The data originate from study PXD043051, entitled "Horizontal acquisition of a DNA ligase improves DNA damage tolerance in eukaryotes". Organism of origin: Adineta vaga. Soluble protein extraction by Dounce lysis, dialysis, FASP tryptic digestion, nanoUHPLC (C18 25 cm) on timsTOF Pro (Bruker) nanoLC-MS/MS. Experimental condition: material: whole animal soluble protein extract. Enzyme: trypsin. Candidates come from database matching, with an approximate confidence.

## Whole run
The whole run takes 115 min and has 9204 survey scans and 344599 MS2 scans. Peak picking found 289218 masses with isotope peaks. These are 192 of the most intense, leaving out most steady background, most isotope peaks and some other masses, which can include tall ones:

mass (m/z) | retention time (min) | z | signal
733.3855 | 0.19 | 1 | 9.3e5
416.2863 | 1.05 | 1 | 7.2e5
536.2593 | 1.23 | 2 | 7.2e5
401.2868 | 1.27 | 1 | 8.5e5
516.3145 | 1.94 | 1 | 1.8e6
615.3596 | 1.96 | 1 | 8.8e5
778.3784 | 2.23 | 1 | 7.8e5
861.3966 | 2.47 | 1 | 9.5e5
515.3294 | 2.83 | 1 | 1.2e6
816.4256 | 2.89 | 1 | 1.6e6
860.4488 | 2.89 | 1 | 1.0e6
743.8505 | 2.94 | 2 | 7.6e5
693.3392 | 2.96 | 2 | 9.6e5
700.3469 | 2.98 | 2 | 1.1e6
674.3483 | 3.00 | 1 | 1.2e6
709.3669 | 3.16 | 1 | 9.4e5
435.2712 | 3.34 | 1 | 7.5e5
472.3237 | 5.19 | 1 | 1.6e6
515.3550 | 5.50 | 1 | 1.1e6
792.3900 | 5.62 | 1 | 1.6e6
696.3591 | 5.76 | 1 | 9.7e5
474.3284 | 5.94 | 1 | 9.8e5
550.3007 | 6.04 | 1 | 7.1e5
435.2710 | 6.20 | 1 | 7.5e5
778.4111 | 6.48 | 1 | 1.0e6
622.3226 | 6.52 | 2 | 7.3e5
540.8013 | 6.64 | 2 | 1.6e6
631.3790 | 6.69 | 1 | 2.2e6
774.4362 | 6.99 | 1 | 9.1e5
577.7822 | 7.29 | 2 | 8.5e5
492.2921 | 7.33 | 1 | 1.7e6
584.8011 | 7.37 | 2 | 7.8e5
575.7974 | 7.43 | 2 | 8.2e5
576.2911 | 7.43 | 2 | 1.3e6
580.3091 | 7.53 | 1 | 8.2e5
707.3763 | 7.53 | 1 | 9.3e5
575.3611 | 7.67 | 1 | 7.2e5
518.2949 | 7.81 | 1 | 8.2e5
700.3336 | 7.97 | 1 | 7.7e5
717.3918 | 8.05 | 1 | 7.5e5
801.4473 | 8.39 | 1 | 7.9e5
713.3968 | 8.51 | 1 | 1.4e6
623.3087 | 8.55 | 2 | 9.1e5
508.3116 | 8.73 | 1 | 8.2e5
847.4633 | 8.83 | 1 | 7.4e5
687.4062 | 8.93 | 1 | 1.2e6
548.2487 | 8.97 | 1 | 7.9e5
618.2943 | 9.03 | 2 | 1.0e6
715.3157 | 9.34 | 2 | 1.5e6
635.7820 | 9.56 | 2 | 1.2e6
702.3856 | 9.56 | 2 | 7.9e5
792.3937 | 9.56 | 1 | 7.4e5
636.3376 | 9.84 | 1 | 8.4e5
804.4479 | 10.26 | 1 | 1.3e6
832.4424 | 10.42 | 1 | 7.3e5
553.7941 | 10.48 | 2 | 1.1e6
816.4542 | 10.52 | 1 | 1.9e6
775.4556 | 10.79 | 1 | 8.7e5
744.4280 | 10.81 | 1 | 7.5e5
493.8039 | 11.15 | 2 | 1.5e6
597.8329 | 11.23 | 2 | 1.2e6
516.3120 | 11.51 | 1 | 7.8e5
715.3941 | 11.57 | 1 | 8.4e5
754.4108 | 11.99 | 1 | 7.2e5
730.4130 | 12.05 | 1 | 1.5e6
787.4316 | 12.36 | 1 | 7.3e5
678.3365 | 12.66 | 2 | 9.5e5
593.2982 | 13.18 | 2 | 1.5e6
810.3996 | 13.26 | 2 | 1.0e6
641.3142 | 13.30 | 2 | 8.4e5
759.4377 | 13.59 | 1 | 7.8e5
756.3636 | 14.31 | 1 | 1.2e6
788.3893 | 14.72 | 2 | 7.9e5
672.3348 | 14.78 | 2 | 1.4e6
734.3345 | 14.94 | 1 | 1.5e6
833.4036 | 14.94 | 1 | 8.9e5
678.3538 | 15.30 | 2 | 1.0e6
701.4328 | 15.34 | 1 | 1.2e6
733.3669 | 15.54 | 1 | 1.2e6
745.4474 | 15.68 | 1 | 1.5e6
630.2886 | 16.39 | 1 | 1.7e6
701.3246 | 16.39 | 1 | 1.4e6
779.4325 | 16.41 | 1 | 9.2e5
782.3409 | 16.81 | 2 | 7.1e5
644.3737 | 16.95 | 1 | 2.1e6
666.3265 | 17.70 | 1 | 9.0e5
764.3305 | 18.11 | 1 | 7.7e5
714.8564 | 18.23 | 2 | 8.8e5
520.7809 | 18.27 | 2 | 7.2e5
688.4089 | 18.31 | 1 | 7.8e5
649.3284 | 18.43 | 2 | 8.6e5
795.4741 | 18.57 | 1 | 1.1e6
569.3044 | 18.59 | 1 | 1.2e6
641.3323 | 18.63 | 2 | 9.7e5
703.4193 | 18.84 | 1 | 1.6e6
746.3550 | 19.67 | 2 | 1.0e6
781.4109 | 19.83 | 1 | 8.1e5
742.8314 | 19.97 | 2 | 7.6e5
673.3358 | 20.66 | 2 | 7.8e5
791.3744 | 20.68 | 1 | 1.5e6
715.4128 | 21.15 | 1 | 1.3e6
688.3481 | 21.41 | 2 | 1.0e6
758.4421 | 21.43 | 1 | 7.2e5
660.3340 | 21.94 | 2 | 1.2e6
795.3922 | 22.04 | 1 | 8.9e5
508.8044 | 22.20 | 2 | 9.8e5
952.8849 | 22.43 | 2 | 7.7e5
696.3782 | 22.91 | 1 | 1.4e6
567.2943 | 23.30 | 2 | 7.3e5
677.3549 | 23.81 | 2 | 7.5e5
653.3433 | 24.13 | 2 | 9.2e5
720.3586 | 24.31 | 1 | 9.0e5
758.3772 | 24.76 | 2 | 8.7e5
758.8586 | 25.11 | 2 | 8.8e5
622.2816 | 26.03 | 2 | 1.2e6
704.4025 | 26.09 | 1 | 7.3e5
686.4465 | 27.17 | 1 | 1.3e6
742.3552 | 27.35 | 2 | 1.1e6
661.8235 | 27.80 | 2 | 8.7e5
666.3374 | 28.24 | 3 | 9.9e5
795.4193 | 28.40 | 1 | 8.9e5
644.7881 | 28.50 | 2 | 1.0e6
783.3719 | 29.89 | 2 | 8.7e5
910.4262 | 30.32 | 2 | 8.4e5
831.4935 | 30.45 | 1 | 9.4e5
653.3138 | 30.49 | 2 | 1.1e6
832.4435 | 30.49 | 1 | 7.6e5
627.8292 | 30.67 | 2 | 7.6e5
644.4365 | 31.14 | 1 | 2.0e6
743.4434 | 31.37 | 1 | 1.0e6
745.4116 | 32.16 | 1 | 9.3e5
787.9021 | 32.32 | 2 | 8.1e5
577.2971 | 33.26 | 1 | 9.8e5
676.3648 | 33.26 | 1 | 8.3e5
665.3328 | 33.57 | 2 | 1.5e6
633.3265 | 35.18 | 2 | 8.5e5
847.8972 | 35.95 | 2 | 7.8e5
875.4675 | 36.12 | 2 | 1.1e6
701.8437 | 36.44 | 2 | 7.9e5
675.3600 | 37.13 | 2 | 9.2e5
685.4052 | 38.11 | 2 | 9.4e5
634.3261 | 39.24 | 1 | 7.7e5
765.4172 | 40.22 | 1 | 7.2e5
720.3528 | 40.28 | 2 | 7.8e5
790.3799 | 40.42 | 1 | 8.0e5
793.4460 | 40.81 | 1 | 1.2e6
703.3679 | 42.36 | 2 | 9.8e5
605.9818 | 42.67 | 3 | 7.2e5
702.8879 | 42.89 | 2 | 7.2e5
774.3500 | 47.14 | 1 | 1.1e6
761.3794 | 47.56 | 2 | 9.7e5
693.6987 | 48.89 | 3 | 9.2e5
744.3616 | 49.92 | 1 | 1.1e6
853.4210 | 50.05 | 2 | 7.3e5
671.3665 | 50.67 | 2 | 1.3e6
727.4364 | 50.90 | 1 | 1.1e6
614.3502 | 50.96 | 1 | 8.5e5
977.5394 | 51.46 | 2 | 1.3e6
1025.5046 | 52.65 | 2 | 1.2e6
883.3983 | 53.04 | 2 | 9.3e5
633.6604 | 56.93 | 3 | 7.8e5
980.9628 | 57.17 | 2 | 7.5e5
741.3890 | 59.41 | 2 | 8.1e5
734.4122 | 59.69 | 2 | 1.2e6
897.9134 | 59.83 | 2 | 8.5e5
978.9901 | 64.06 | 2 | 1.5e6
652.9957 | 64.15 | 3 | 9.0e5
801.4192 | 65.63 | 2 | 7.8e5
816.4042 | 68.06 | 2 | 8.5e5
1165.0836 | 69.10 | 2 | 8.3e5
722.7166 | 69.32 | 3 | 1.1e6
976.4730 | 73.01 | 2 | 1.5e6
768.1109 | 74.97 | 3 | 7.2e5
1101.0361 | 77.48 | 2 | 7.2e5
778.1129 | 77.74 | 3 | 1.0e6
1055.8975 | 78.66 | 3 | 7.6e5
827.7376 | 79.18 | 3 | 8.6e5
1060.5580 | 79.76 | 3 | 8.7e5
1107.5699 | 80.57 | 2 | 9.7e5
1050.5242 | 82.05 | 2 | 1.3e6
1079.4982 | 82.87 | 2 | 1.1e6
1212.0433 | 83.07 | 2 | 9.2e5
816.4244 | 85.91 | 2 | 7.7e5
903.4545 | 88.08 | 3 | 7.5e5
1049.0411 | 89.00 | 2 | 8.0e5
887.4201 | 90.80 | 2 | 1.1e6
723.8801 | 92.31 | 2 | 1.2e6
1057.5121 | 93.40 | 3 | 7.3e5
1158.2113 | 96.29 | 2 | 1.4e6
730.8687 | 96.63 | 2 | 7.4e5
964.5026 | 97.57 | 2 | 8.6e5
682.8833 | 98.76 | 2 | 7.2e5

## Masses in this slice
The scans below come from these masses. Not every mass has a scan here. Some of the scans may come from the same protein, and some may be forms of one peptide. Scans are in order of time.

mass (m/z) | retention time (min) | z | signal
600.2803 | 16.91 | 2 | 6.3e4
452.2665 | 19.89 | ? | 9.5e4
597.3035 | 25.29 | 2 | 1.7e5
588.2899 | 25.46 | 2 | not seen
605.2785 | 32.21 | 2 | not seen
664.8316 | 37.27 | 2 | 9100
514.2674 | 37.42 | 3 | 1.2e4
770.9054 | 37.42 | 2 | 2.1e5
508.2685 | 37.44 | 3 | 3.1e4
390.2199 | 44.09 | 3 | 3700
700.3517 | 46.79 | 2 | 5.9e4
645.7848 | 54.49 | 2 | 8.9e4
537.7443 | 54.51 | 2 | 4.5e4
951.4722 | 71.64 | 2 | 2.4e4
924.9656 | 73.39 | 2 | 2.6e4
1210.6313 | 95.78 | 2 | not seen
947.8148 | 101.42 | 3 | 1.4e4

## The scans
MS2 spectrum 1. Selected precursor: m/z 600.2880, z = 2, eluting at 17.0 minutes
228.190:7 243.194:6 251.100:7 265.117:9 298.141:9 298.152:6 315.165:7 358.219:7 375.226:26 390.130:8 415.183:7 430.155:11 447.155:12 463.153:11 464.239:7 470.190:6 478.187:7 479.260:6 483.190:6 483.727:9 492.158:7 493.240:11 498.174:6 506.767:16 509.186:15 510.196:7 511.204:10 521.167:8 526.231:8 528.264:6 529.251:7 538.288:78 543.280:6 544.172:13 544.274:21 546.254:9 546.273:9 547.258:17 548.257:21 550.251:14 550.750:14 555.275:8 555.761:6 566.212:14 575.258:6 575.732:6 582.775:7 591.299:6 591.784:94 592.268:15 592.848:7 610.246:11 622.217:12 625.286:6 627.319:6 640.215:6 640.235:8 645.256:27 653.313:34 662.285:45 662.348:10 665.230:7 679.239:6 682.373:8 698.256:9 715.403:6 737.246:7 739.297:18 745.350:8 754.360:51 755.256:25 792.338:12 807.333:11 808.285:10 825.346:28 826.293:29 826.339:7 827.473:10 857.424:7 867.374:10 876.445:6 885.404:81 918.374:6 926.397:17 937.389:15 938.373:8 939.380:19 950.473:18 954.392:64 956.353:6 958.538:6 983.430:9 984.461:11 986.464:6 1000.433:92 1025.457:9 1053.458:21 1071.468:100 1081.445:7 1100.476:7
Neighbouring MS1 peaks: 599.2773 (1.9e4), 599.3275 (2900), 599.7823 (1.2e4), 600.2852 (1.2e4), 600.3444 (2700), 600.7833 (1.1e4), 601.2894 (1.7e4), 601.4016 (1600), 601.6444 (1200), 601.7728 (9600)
Peptide call: KADMTDYEVK 0.99
Ions assigned: [(1071.468, "y(9)"), (1000.433, "y(8)"), (885.404, "y(7)"), (538.288, "y(4)"), (954.392, "b(8)"), (754.360, "y(6)"), (662.285, "b(6)"), (653.313, "y(5)"), (825.346, "b(7)"), (645.256, "b(6)-NH3"), (375.226, "y(3)"), (1053.458, "b(9)"), (547.258, "b(5)"), (926.397, "a(8)"), (509.186, "internal-TDYE"), (807.333, "b(7)-H2O"), (463.153, "internal-DMTD"), (298.141, "b(3)-NH3"), (1025.457, "a(9)"), (315.165, "b(3)"), (529.251, "b(5)-H2O")]

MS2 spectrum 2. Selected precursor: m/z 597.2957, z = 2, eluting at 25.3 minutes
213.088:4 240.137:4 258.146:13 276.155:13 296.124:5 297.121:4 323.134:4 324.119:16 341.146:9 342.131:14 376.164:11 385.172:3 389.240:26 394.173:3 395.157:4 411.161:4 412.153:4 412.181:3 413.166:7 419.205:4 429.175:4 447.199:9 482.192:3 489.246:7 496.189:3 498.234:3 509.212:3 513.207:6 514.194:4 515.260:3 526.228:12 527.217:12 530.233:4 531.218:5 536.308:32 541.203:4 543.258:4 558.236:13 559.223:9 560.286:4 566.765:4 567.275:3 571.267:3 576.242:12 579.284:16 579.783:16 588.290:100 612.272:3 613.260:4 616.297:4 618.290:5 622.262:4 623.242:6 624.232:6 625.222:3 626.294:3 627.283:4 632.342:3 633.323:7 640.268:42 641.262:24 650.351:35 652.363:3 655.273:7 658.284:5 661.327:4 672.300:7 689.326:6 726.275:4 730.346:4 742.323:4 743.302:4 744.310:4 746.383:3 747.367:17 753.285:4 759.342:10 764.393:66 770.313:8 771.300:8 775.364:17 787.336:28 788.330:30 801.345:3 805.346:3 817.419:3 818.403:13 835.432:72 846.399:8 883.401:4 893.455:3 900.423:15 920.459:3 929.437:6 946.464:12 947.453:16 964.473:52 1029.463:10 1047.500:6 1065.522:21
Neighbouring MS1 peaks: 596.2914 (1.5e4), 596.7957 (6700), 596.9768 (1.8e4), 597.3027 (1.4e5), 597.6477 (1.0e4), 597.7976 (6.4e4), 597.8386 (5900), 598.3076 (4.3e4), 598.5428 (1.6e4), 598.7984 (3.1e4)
Peptide call: QTEANNFLEK 0.99
Ions assigned: [(588.290, "p-H2O 2+"), (835.432, "y(7)"), (764.393, "y(6)"), (964.473, "y(8)"), (640.268, "b(6)-H2O"), (650.351, "y(5)"), (536.308, "y(4)"), (787.336, "b(7)-H2O"), (389.240, "y(3)"), (1065.522, "y(9)"), (747.367, "y(6)-NH3"), (947.453, "y(8)-NH3"), (900.423, "b(8)-H2O"), (342.131, "b(3)-NH3"), (818.403, "y(7)-NH3"), (258.146, "y(2)-H2O"), (276.155, "y(2)"), (526.228, "b(5)-H2O"), (946.464, "y(8)-H2O"), (376.164, "internal-NNF"), (1029.463, "b(9)-H2O"), (341.146, "b(3)-H2O"), (447.199, "internal-ANNF"), (489.246, "internal-NNFL"), (413.166, "b(4)-NH3"), (633.323, "y(5)-NH3"), (658.284, "b(6)"), (213.088, "b(2)-NH3"), (429.175, "internal-EANN"), (805.346, "b(7)"), (817.419, "y(7)-H2O"), (632.342, "y(5)-H2O"), (412.181, "b(4)-H2O"), (746.383, "y(6)-H2O")]

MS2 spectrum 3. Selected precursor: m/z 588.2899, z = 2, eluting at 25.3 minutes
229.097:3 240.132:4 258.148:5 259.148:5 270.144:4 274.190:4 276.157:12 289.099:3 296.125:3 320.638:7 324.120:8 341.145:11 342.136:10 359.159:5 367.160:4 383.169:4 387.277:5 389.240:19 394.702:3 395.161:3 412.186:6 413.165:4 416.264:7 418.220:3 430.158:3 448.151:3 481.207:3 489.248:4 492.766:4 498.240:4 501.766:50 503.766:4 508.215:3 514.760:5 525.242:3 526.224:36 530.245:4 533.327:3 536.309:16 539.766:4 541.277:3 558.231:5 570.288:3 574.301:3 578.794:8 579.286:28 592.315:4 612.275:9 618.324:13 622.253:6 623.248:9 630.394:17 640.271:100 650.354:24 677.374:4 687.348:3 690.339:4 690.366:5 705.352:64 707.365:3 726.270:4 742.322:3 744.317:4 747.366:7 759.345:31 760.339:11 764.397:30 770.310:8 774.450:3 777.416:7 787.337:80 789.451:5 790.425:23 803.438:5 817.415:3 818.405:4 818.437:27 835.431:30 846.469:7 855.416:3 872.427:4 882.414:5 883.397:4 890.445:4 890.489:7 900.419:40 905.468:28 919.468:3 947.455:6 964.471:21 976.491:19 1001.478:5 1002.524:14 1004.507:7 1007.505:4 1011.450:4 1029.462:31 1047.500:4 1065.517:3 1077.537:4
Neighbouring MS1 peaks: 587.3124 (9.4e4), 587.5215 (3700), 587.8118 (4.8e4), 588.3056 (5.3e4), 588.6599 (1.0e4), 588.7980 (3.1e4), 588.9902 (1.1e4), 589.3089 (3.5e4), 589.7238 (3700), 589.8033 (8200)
Relative to scan 2, this peptide measures about 18.01 Da lighter. Shared peaks include that scan's y(2), y(3), y(4), y(5), y(6), y(7) and y(8). Shifted by that mass: scan 2's b(6) to 640.271, b(7) to 787.337, y(9) to 1047.500.
Peptide call: QT[Dehydrated]EANNFLEK 0.85
Ions assigned: [(640.271, "b(6)"), (787.337, "b(7)"), (900.419, "b(8)"), (526.224, "b(5)"), (759.345, "a(7)"), (1029.462, "b(9)"), (764.397, "y(6)"), (835.431, "y(7)"), (579.286, "p-H2O 2+"), (650.354, "y(5)"), (964.471, "y(8)"), (389.240, "y(3)"), (536.309, "y(4)"), (276.157, "y(2)"), (341.145, "b(3)"), (623.248, "b(6)-NH3"), (612.275, "a(6)"), (324.120, "b(3)-NH3"), (770.310, "b(7)-NH3"), (747.366, "y(6)-NH3"), (947.455, "y(8)-NH3"), (412.186, "b(4)"), (622.253, "b(6)-H2O"), (258.148, "y(2)-H2O"), (882.414, "b(8)-H2O"), (818.405, "y(7)-NH3"), (883.397, "b(8)-NH3"), (872.427, "a(8)"), (1047.500, "y(9)"), (489.248, "internal-NNFL"), (1011.450, "b(9)-H2O"), (817.415, "y(7)-H2O"), (508.215, "b(5)-H2O"), (418.220, "y(7) 2+"), (395.161, "b(4)-NH3")]

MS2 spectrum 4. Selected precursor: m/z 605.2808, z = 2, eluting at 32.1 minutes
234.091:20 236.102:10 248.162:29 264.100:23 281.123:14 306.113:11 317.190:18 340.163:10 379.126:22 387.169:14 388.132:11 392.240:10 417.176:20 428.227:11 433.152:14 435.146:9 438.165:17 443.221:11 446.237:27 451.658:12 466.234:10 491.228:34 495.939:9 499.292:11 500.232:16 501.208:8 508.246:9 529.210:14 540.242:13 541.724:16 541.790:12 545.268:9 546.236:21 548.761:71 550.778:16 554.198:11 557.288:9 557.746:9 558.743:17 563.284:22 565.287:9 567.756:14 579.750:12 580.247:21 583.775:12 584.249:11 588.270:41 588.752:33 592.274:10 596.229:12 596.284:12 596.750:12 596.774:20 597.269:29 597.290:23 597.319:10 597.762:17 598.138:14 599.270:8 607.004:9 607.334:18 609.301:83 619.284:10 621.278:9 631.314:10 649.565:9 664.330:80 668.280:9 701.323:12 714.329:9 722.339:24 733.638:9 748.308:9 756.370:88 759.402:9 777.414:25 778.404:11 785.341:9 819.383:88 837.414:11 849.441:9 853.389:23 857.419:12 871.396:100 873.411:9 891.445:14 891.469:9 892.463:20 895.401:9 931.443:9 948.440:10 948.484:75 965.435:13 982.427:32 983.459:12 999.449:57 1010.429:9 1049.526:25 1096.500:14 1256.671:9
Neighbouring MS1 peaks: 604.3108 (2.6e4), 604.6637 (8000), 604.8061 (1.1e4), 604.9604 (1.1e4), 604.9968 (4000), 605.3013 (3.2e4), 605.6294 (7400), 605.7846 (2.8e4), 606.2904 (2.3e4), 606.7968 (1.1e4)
Peptide call: C[Carbamidomethyl]TGNLTEWTK 0.99
Ions assigned: [(664.330, "y(5)"), (948.484, "y(8)"), (248.162, "y(2)"), (446.237, "y(7) 2+"), (1049.526, "y(9)"), (777.414, "y(6)"), (563.284, "y(4)"), (546.236, "b(5)"), (417.176, "internal-TEW"), (596.774, "p-NH3 2+"), (234.091, "a(2)"), (529.210, "b(5)-NH3"), (433.152, "b(4)"), (891.445, "y(7)"), (596.284, "p-H2O 2+"), (466.234, "y(8)-NH3 2+"), (931.443, "y(8)-NH3"), (545.268, "y(4)-H2O"), (759.402, "y(6)-H2O")]

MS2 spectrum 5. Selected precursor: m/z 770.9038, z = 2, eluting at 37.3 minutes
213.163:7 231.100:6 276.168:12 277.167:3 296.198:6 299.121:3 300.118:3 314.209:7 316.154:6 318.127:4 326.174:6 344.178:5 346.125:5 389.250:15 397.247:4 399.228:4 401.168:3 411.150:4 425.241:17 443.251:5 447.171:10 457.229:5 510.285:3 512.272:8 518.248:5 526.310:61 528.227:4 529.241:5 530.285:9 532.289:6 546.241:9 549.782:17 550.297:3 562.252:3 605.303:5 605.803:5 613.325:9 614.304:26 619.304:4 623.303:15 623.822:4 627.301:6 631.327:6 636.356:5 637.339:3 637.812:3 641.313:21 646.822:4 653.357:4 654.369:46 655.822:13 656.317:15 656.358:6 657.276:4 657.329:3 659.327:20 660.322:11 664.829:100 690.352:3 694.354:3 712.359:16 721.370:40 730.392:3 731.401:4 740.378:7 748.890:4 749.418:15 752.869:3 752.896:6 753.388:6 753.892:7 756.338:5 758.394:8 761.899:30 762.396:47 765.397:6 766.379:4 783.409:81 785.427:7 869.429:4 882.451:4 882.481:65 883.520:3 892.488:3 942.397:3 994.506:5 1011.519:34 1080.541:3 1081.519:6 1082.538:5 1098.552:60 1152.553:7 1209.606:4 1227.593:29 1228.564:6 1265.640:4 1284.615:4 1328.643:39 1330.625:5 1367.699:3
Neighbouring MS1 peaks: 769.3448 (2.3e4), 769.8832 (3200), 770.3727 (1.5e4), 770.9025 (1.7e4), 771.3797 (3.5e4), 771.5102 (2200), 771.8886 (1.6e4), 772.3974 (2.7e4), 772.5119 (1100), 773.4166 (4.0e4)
Peptide call: VLTESEVEQHLTR 0.99
Ions assigned: [(664.829, "y(11) 2+"), (783.409, "y(6)"), (882.481, "y(7)"), (526.310, "y(4)"), (1098.552, "y(9)"), (762.396, "p-NH3 2+"), (654.369, "y(5)"), (721.370, "y(12) 2+"), (1328.643, "y(11)"), (1011.519, "y(8)"), (761.899, "p-H2O 2+"), (1227.593, "y(10)"), (614.304, "y(10) 2+"), (641.313, "b(6)-H2O"), (659.327, "b(6)"), (549.782, "y(9) 2+"), (425.241, "b(4)-H2O"), (712.359, "y(12)-H2O 2+"), (656.317, "y(11)-NH3 2+"), (389.250, "y(3)"), (655.822, "y(11)-H2O 2+"), (276.168, "y(2)"), (447.171, "internal-TESE"), (530.285, "b(5)"), (758.394, "b(7)"), (512.272, "b(5)-H2O"), (213.163, "b(2)"), (740.378, "b(7)-H2O"), (1152.553, "b(10)"), (314.209, "b(3)"), (631.327, "a(6)"), (765.397, "y(6)-H2O"), (231.100, "internal-TE"), (1081.519, "y(9)-NH3"), (296.198, "b(3)-H2O"), (636.356, "y(5)-H2O"), (994.506, "y(8)-NH3"), (346.125, "internal-ESE"), (605.803, "y(10)-H2O 2+ 13C"), (443.251, "b(4)"), (605.303, "y(10)-H2O 2+"), (1265.640, "b(11)"), (1209.606, "y(10)-H2O"), (869.429, "b(8)-H2O"), (766.379, "y(6)-NH3"), (637.339, "y(5)-NH3"), (1080.541, "y(9)-H2O")]

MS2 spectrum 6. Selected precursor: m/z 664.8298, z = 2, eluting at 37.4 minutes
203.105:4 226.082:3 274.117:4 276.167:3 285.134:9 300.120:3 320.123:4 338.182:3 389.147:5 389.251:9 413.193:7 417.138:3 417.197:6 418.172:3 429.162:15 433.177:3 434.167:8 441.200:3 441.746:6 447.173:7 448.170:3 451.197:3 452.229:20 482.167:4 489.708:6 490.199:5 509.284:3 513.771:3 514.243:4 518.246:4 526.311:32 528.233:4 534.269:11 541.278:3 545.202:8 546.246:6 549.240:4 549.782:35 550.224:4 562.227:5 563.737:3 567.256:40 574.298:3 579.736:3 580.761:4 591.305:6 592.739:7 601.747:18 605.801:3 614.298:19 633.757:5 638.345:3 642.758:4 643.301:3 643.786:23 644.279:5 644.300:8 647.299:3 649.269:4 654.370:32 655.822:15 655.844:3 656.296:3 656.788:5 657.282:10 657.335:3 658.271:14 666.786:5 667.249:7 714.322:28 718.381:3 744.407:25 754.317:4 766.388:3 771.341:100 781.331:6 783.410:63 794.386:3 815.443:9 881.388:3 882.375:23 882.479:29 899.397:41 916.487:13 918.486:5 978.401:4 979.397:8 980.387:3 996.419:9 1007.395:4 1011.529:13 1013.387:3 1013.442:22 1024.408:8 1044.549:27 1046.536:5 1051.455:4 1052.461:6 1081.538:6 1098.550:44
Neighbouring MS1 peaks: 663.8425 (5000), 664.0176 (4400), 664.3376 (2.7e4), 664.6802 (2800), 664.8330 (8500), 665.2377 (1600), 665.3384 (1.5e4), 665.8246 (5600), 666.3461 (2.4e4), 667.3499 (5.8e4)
Relative to scan 5, this peptide measures about 212.15 Da lighter. Shared peaks include scan 5's y(4), y(5), y(6), y(7), y(8), y(9), y(9) 2+ and y(10) 2+. Shifted by that mass: scan 5's b(6) to 447.173 (b(4) here), b(7) to 546.246 (b(5) here).
Peptide call: TESEVEQHLTR 0.99
Ions assigned: [(783.410, "y(6)"), (1098.550, "y(9)"), (549.782, "y(9) 2+"), (654.370, "y(5)"), (526.311, "y(4)"), (882.479, "y(7)"), (614.298, "y(10) 2+"), (429.162, "b(4)-H2O"), (655.822, "p-H2O 2+"), (1011.529, "y(8)"), (657.282, "b(6)-H2O"), (389.251, "y(3)"), (447.173, "b(4)"), (546.246, "b(5)"), (1081.538, "y(9)-NH3"), (441.746, "y(7) 2+"), (203.105, "a(2)"), (528.233, "b(5)-H2O"), (518.246, "b(9)-H2O 2+"), (276.167, "y(2)"), (766.388, "y(6)-NH3"), (300.120, "b(3)-H2O"), (605.801, "y(10)-NH3 2+"), (509.284, "y(4)-NH3")]

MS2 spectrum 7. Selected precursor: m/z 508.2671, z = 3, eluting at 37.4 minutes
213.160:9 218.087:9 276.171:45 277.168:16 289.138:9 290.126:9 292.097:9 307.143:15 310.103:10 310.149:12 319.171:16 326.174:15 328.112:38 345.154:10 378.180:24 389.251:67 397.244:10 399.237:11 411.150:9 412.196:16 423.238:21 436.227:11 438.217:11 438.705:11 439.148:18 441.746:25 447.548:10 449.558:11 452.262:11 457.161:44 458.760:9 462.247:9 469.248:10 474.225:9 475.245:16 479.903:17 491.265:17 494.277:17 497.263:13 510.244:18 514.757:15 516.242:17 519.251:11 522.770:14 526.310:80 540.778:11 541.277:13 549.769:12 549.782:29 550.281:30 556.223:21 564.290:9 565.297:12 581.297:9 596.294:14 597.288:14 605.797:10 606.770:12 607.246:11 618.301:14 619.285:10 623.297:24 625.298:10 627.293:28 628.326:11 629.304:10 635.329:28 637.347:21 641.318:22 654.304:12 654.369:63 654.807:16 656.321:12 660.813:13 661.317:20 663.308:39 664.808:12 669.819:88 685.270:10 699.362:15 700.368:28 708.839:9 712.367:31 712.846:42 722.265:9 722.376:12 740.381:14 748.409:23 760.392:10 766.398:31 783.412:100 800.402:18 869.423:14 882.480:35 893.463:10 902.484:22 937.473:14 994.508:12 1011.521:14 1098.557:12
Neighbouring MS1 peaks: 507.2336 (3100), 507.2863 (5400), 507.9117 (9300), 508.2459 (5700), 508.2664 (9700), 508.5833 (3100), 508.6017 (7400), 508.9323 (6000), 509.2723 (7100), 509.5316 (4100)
Relative to scan 5, this peptide measures about 18.01 Da lighter. Shared peaks include that scan's y(3), y(4), y(5), y(6), y(7), y(8), y(9) and y(9) 2+. Shifted by that mass, divided by the ion's charge: that scan's b(6) to 641.318, b(7) to 740.381, y(12) 2+ to 712.367.
Peptide call: VLT[Dehydrated]ESEVEQHLTR 0.60; else VLTE[Dehydrated]SEVEQHLTR 0.30
Ions assigned (best match): [(783.412, "y(6)"), (526.310, "y(4)"), (389.251, "y(3)"), (654.369, "y(5)"), (276.171, "y(2)"), (882.480, "y(7)"), (712.367, "y(12) 2+"), (550.281, "y(9) 2+ 13C"), (549.782, "y(9) 2+"), (441.746, "y(7) 2+"), (623.297, "b(6)-H2O"), (641.318, "b(6)"), (637.347, "y(5)-NH3"), (475.245, "y(12) 3+"), (319.171, "y(5)-NH3 2+"), (326.174, "internal-LT[Dehydrated]E"), (1011.521, "y(8)"), (740.381, "b(7)"), (869.423, "b(8)"), (541.277, "y(9)-H2O 2+ 13C"), (497.263, "y(8)-H2O 2+"), (1098.557, "y(9)"), (722.376, "b(7)-H2O"), (994.508, "y(8)-NH3"), (540.778, "y(9)-H2O 2+"), (605.797, "y(10)-NH3 2+"), (213.160, "b(2)")]

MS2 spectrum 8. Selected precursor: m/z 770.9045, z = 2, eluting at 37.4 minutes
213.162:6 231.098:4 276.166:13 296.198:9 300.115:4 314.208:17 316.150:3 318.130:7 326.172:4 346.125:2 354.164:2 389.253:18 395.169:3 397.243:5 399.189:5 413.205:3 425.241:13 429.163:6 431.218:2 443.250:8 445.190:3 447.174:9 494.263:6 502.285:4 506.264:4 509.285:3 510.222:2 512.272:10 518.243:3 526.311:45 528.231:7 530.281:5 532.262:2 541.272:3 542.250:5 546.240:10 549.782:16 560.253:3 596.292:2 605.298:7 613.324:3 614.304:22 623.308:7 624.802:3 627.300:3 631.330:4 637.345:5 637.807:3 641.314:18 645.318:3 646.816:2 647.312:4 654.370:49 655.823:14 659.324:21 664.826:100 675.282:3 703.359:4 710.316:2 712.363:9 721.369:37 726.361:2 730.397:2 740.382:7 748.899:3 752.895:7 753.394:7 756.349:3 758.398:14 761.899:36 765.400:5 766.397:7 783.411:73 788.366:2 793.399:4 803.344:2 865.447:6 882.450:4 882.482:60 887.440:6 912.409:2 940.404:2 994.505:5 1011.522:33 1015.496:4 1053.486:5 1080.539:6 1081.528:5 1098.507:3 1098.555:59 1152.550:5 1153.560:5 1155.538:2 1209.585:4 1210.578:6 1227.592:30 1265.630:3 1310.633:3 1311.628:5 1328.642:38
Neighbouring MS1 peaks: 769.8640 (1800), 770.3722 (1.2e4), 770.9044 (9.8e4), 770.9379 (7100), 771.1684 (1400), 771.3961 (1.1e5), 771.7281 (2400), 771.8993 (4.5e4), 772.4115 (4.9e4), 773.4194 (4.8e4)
Same precursor as scan 5 and at about the same time. The peaks in common include scan 5's y(8), y(9), y(9) 2+, y(10), y(10) 2+, y(11), y(11) 2+ and y(12) 2+.
Peptide call: VLTESEVEQHLTR 0.99
Ions assigned: [(664.826, "y(11) 2+"), (783.411, "y(6)"), (882.482, "y(7)"), (1098.555, "y(9)"), (654.370, "y(5)"), (526.311, "y(4)"), (1328.642, "y(11)"), (721.369, "y(12) 2+"), (761.899, "p-H2O 2+"), (1011.522, "y(8)"), (1227.592, "y(10)"), (614.304, "y(10) 2+"), (659.324, "b(6)"), (641.314, "b(6)-H2O"), (389.253, "y(3)"), (314.208, "b(3)"), (549.782, "y(9) 2+"), (655.823, "y(11)-H2O 2+"), (758.398, "b(7)"), (276.166, "y(2)"), (425.241, "b(4)-H2O"), (512.272, "b(5)-H2O"), (447.174, "internal-TESE"), (712.363, "y(12)-H2O 2+"), (296.198, "b(3)-H2O"), (443.250, "b(4)"), (605.298, "y(10)-H2O 2+"), (740.382, "b(7)-H2O"), (318.130, "internal-TES"), (865.447, "y(7)-NH3"), (213.162, "b(2)"), (887.440, "b(8)"), (1080.539, "y(9)-H2O"), (1210.578, "y(10)-NH3"), (1081.528, "y(9)-NH3"), (637.345, "y(5)-NH3"), (1153.560, "b(10) 13C"), (765.400, "y(6)-H2O"), (1152.550, "b(10)"), (530.281, "b(5)"), (1311.628, "y(11)-NH3"), (994.505, "y(8)-NH3"), (506.264, "y(8) 2+"), (1209.585, "y(10)-H2O"), (631.330, "a(6)"), (1015.496, "b(9)"), (502.285, "a(5)"), (231.098, "internal-TE"), (445.190, "internal-ESEV"), (1265.630, "b(11)"), (541.272, "y(9)-NH3 2+"), (1310.633, "y(11)-H2O"), (316.150, "internal-SEV"), (509.285, "y(4)-NH3"), (624.802, "b(11)-NH3 2+"), (395.169, "internal-EQH"), (346.125, "internal-ESE"), (730.397, "a(7)")]

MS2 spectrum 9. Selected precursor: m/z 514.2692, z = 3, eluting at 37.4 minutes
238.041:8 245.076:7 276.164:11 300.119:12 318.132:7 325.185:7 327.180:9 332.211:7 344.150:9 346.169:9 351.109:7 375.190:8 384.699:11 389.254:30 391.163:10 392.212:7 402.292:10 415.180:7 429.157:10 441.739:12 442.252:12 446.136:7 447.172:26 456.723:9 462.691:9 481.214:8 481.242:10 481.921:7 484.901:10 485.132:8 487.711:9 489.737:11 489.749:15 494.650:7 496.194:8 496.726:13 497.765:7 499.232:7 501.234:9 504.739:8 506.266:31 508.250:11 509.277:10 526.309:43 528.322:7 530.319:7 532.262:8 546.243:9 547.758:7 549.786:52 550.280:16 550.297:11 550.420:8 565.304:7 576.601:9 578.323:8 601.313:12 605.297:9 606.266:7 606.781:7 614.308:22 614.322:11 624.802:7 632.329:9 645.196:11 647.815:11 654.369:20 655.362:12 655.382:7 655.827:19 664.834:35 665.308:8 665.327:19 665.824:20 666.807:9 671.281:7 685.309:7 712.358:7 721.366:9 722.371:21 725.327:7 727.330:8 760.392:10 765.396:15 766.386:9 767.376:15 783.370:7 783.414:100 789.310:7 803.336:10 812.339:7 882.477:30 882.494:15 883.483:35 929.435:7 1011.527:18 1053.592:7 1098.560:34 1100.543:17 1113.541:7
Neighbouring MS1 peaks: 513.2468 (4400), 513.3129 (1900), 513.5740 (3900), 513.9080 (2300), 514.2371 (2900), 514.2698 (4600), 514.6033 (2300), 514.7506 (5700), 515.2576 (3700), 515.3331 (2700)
Same neutral mass as scan 5, in a different charge state and at about the same time. The peaks in common include that scan's y(6), y(7), y(8), y(9), y(9) 2+, y(10) 2+, y(11) 2+ and y(12) 2+.
Peptide call: VLTESEVEQHLTR 0.99
Ions assigned: [(783.414, "y(6)"), (549.786, "y(9) 2+"), (526.309, "y(4)"), (664.834, "y(11) 2+"), (1098.560, "y(9)"), (506.266, "y(8) 2+"), (882.477, "y(7)"), (389.254, "y(3)"), (447.172, "internal-TESE"), (614.308, "y(10) 2+"), (654.369, "y(5)"), (655.827, "y(11)-H2O 2+"), (1011.527, "y(8)"), (765.396, "y(6)-H2O"), (441.739, "y(7) 2+"), (300.119, "internal-TES-H2O"), (508.250, "internal-EQHL"), (276.164, "y(2)"), (509.277, "y(4)-NH3"), (605.297, "y(10)-H2O 2+"), (721.366, "y(12) 2+"), (766.386, "y(6)-NH3"), (318.132, "internal-TES"), (624.802, "b(11)-NH3 2+"), (712.358, "y(12)-H2O 2+"), (392.212, "y(6) 2+")]

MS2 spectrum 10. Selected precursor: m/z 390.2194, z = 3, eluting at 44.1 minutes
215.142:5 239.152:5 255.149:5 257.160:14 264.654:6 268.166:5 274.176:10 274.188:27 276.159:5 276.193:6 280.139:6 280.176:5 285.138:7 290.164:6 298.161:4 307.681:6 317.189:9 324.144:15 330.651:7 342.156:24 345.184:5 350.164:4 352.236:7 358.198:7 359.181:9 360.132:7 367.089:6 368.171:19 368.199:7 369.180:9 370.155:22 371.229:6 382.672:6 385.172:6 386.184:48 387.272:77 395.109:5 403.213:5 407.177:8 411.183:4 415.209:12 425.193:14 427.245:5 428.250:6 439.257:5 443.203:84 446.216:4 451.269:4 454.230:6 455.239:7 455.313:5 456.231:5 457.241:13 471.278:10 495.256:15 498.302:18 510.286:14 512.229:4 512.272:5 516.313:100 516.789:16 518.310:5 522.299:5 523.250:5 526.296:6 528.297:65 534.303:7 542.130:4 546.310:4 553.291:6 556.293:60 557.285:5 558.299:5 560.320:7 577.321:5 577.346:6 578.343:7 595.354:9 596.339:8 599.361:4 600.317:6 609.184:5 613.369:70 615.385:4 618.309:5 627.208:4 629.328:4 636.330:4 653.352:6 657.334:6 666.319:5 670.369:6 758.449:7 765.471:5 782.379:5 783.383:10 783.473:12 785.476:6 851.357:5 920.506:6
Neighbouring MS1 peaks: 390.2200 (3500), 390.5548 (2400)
Peptide call: TFHGLPELVR 0.99
Ions assigned: [(516.313, "y(4)"), (443.203, "b(4)"), (387.272, "y(3)"), (613.369, "y(5)"), (528.297, "a(5)"), (556.293, "b(5)"), (386.184, "b(3)"), (274.188, "y(2)"), (342.156, "internal-FHG"), (368.171, "b(3)-H2O"), (498.302, "y(4)-H2O"), (257.160, "y(2)-NH3"), (425.193, "b(4)-H2O"), (783.473, "y(7)"), (415.209, "a(4)"), (595.354, "y(5)-H2O"), (596.339, "y(5)-NH3"), (455.239, "internal-FHGL"), (534.303, "y(9) 2+"), (653.352, "b(6)"), (765.471, "y(7)-H2O"), (782.379, "b(7)"), (439.257, "internal-PELV"), (268.166, "internal-GLP")]

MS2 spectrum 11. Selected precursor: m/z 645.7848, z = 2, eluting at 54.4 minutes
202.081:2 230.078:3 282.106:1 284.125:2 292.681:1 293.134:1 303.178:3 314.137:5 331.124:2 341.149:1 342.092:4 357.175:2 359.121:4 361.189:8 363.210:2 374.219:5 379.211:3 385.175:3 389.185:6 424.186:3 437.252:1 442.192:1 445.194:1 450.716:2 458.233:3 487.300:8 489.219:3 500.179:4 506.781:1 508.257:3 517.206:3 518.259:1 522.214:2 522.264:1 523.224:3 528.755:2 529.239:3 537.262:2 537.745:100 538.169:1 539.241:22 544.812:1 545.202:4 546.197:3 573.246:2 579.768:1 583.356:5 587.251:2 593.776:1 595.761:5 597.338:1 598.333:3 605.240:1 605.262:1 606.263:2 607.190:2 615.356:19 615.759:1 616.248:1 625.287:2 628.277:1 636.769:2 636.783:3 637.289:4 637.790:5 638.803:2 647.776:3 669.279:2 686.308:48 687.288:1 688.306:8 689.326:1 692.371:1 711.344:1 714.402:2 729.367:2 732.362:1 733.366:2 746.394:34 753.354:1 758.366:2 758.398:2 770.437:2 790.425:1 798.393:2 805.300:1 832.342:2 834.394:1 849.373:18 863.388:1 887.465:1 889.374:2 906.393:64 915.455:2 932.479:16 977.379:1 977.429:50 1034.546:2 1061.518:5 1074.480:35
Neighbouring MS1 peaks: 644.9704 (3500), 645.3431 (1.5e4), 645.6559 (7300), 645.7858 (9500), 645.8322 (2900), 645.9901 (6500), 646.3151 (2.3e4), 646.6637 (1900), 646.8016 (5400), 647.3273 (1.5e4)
Peptide call: TDPAGYFC[Carbamidomethyl]GFR 0.99
Ions assigned: [(537.745, "y(9) 2+"), (906.393, "y(7)"), (977.429, "y(8)"), (686.308, "y(5)"), (1074.480, "y(9)"), (539.241, "y(4)"), (849.373, "y(6)"), (389.185, "internal-PAGY"), (314.137, "b(3)"), (424.186, "b(5)-H2O"), (385.175, "b(4)"), (489.219, "y(8) 2+"), (529.239, "y(9)-NH3 2+"), (379.211, "y(3)"), (636.783, "p-H2O 2+"), (522.214, "y(4)-NH3"), (357.175, "a(4)"), (284.125, "internal-DPA"), (669.279, "y(5)-NH3"), (889.374, "y(7)-NH3"), (832.342, "y(6)-NH3"), (587.251, "b(6)-H2O"), (341.149, "internal-DPAG"), (605.262, "b(6)"), (442.192, "b(5)"), (445.194, "y(7)-NH3 2+")]

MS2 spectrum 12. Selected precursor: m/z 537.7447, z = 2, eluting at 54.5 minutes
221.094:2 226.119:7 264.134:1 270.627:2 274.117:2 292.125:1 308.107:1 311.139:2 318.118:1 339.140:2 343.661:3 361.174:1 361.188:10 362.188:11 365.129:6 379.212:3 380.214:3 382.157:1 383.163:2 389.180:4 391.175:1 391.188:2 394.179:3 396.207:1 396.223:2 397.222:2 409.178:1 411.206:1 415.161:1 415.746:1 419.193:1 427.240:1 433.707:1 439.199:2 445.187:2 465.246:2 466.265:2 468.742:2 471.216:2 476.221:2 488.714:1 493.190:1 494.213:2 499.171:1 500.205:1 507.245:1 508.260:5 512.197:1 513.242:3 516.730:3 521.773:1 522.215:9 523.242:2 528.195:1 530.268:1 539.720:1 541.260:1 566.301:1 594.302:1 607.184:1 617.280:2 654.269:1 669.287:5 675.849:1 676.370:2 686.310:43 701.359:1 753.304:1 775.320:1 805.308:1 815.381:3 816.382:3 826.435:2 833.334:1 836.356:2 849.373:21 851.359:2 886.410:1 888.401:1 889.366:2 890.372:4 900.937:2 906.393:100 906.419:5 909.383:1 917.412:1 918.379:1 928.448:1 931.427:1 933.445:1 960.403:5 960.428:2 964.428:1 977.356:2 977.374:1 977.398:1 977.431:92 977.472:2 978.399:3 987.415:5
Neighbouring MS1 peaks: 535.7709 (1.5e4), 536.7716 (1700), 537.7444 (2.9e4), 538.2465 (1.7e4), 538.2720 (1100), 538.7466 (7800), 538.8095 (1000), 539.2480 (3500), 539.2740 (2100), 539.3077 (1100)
Compared with scan 11, this peptide measures about 216.08 Da lighter. The two peak together, so the shorter may have broken off the longer in the ion source. The peaks in common include scan 11's y(3), y(5), y(6), y(7) and y(8). Moved by the same mass: that scan's b(5) to 226.119 (b(3) here), b(6) to 389.180 (b(4) here).
Peptide call: PAGYFC[Carbamidomethyl]GFR 0.99
Ions assigned: [(906.393, "y(7)"), (977.431, "y(8)"), (686.310, "y(5)"), (849.373, "y(6)"), (361.188, "a(4)"), (522.215, "y(4)-NH3"), (226.119, "b(3)"), (365.129, "internal-FC[Carbamidomethyl]G"), (960.403, "y(8)-NH3"), (669.287, "y(5)-NH3"), (389.180, "b(4)"), (343.661, "y(5) 2+"), (379.212, "y(3)"), (311.139, "internal-YF"), (889.366, "y(7)-NH3"), (221.094, "internal-GY"), (445.187, "y(7)-NH3 2+"), (439.199, "internal-AGYF"), (753.304, "b(7)"), (308.107, "internal-FC[Carbamidomethyl]"), (512.197, "internal-FC[Carbamidomethyl]GF"), (528.195, "internal-GYFC[Carbamidomethyl]")]

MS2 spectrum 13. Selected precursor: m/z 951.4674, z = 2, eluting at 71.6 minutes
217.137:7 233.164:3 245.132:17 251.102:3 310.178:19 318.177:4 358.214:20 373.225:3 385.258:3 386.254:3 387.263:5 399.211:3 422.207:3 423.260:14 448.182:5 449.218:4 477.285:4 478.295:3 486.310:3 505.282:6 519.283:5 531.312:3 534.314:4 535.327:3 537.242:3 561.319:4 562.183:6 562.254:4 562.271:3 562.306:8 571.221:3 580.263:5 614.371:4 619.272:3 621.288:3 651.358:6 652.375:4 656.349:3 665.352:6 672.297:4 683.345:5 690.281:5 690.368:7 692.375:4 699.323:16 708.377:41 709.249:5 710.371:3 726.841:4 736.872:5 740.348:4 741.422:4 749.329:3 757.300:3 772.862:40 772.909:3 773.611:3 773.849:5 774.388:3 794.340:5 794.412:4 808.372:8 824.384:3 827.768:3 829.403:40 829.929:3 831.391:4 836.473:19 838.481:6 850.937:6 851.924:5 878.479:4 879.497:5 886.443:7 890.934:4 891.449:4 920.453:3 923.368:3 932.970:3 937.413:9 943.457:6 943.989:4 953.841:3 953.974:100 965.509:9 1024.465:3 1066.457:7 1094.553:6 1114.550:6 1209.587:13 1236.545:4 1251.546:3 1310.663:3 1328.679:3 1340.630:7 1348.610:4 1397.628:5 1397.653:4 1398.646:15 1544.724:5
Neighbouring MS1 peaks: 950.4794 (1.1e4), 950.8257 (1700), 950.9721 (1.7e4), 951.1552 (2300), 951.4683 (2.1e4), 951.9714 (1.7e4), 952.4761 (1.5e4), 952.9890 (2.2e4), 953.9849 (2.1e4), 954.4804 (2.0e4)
Peptide call: MILFGMDEEKGPMLYK 0.99
Ions assigned: [(708.377, "y(6)"), (772.862, "y(13) 2+"), (829.403, "y(14) 2+"), (358.214, "b(3)"), (836.473, "y(7)"), (310.178, "y(2)"), (245.132, "b(2)"), (699.323, "y(12) 2+"), (423.260, "y(3)"), (1209.587, "y(10)"), (965.509, "y(8)"), (937.413, "b(8)"), (562.306, "b(5)"), (808.372, "b(7)"), (217.137, "a(2)"), (1066.457, "b(9)"), (1340.630, "y(11)"), (505.282, "b(4)"), (1094.553, "y(9)"), (651.358, "y(5)"), (1544.724, "y(13)"), (1397.653, "y(12)"), (740.348, "b(13) 2+"), (1348.610, "b(12)"), (534.314, "a(5)")]

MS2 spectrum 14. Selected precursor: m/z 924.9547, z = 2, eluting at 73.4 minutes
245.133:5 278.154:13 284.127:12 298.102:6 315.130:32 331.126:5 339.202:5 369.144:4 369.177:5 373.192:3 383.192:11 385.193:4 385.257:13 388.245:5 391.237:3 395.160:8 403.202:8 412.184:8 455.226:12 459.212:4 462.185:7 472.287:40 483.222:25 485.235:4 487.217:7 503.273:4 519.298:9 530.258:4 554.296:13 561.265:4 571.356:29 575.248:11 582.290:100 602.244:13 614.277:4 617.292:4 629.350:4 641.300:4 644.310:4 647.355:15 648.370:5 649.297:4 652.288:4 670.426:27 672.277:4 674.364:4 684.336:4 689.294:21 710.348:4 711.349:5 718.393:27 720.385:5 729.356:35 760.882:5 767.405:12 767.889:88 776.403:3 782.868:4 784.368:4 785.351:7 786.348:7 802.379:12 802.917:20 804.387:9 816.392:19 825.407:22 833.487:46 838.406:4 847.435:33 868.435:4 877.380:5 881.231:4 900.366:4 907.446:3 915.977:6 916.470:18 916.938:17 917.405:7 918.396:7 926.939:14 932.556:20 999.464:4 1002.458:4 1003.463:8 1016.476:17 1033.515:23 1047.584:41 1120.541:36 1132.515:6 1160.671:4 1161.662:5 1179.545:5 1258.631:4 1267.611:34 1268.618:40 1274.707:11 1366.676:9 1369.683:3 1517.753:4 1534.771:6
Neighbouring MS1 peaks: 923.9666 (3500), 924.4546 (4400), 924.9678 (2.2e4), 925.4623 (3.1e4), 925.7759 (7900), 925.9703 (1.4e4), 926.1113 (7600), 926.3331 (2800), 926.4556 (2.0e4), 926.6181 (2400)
Peptide call: AQDPAVFSWEAQQIMK 0.99
Ions assigned: [(582.290, "b(6)"), (767.889, "y(13) 2+"), (1268.618, "y(10) 13C"), (1120.541, "y(9)"), (729.356, "b(7)"), (1267.611, "y(10)"), (847.435, "y(7)"), (315.130, "b(3)"), (718.393, "y(6)"), (483.222, "b(5)"), (1033.515, "y(8)"), (825.407, "y(14) 2+"), (816.392, "b(8)"), (1016.476, "y(8)-NH3"), (647.355, "y(5)"), (554.296, "a(6)"), (278.154, "y(2)"), (455.226, "a(5)"), (383.192, "internal-DPAV"), (519.298, "y(4)"), (1366.676, "y(11)"), (412.184, "b(4)"), (395.160, "b(4)-NH3"), (298.102, "b(3)-NH3"), (1534.771, "y(13)"), (711.349, "b(7)-H2O"), (1002.458, "b(9)"), (1517.753, "y(13)-NH3"), (710.348, "y(12)-H2O 2+"), (373.192, "internal-QIM"), (391.237, "y(3)")]
Probably co-isolated: LMASGDNIDVYVVSPIR (2+), giving b(2) 245.133, y(3) 385.257, b(4) 403.202, y(4) 472.287, y(5) 571.356, b(6) 575.248, y(6) 670.426, b(7) 689.294, b(8) 802.379, y(7) 833.487, b(9) 917.405, y(8) 932.556, y(9) 1047.584, y(10) 1160.671, y(11) 1274.707

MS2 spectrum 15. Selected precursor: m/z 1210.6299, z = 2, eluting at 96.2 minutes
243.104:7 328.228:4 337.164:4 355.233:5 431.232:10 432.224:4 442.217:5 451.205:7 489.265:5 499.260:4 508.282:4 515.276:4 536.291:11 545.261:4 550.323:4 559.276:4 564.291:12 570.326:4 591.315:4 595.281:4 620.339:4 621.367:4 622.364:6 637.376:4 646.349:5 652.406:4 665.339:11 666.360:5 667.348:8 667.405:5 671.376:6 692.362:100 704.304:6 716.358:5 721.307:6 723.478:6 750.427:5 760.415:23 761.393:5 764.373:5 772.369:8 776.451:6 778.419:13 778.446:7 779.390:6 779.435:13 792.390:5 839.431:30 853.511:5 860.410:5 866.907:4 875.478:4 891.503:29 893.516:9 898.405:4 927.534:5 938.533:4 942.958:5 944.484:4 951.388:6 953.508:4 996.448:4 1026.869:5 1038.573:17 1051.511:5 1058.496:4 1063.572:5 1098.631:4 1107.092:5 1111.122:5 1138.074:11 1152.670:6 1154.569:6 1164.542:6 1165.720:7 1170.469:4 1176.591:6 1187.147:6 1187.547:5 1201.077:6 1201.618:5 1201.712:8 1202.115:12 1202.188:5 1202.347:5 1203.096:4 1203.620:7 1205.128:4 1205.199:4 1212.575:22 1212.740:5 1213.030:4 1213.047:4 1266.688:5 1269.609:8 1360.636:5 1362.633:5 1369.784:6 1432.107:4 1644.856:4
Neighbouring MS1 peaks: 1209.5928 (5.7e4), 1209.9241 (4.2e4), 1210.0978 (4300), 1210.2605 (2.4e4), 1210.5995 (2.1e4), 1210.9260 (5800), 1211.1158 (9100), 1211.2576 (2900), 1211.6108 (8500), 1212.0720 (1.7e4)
Peptide call: none found

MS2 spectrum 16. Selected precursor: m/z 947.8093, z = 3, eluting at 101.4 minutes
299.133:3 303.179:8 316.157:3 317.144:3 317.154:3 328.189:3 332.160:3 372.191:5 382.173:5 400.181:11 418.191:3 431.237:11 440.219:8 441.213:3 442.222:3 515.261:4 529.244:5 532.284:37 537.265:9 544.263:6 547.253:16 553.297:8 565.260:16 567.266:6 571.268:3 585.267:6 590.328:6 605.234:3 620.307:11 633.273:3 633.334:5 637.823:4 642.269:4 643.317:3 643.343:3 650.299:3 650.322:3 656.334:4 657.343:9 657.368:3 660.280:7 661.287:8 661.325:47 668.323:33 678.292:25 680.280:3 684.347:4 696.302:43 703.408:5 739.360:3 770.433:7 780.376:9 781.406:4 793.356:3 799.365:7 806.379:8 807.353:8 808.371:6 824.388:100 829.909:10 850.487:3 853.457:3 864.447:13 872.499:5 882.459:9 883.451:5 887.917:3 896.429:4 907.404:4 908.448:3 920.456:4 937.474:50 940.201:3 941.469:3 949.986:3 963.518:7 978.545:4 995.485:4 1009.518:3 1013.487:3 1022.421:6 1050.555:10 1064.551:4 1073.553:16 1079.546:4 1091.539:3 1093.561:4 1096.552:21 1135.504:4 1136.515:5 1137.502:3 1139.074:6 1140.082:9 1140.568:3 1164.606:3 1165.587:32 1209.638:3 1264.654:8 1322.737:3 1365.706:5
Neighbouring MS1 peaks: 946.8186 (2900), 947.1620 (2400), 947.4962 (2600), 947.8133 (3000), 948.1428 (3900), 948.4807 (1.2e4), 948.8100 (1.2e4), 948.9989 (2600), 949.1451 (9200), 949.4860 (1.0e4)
Peptide call: SQTTFMPNDILDLTVDLLYETQQR 0.99
Ions assigned: [(824.388, "y(6)"), (937.474, "y(7)"), (661.325, "y(5)"), (696.302, "b(6)"), (532.284, "y(4)"), (668.323, "internal-PNDILD"), (1165.587, "y(9)"), (678.292, "b(6)-H2O"), (565.260, "b(5)"), (1073.553, "y(18) 2+"), (547.253, "b(5)-H2O"), (431.237, "y(3)"), (400.181, "b(4)-H2O"), (1050.555, "y(8)"), (537.265, "a(5)"), (553.297, "internal-PNDIL"), (807.353, "y(6)-NH3"), (1264.654, "y(10)"), (303.179, "y(2)"), (806.379, "y(6)-H2O"), (1022.421, "b(9)"), (1139.074, "y(19) 2+"), (1136.515, "b(10) 13C"), (1365.706, "y(11)"), (1135.504, "b(10)"), (920.456, "y(7)-NH3"), (907.404, "b(8)"), (515.261, "y(4)-NH3"), (1064.551, "y(18)-H2O 2+"), (317.144, "b(3)"), (793.356, "b(7)"), (418.191, "b(4)"), (299.133, "b(3)-H2O"), (643.317, "y(5)-H2O")]

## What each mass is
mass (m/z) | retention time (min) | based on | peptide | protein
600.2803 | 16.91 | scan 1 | KADMTDYEVK | P-type domain-containing protein (A0A815MMR1)
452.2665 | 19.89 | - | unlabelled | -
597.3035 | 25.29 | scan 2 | QTEANNFLEK | Proteasome subunit alpha type (A0A814MVP5)
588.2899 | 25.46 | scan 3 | QT[Dehydrated]EANNFLEK | Proteasome subunit alpha type (A0A814MVP5)
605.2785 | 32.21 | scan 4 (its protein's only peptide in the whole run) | C[Carbamidomethyl]TGNLTEWTK | NAD(+) ADP-ribosyltransferase (A0A813SSJ5) (rests on one peptide)
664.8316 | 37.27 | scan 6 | TESEVEQHLTR | Proteasome subunit alpha type (A0A814MVP5)
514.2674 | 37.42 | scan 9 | VLTESEVEQHLTR | Proteasome subunit alpha type (A0A814MVP5)
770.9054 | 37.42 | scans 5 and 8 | VLTESEVEQHLTR | Proteasome subunit alpha type (A0A814MVP5)
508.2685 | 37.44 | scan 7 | VLT[Dehydrated]ESEVEQHLTR (site uncertain) | Proteasome subunit alpha type (A0A814MVP5)
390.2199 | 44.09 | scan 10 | TFHGLPELVR | P-type domain-containing protein (A0A815MMR1)
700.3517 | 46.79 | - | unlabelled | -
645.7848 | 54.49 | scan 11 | TDPAGYFC[Carbamidomethyl]GFR | Proteasome subunit alpha type (A0A814MVP5)
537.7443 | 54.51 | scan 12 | PAGYFC[Carbamidomethyl]GFR | Proteasome subunit alpha type (A0A814MVP5)
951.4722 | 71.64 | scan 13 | MILFGMDEEKGPMLYK | Proteasome subunit alpha type (A0A814MVP5)
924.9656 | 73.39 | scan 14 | AQDPAVFSWEAQQIMK | P-type domain-containing protein (A0A815MMR1)
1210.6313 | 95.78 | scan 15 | unlabelled | -
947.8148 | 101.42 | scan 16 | SQTTFMPNDILDLTVDLLYETQQR | P-type domain-containing protein (A0A815MMR1)

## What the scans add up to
- Scans 1, 10, 14 and 16: 4 peptides of P-type domain-containing protein (EDS130_LOCUS37822, A0A815MMR1, Adineta ricciae). These scans cover residues 106-129, 154-163, 393-402 and 655-670 of its 917 residues.
- Scans 2, 3, 5, 6, 7, 8, 9, 11, 12 and 13: 6 peptides of Proteasome subunit alpha type (EDS130_LOCUS19124, A0A814MVP5, Adineta ricciae). These scans cover residues 138-164, 172-181 and 229-241 of its 246 residues.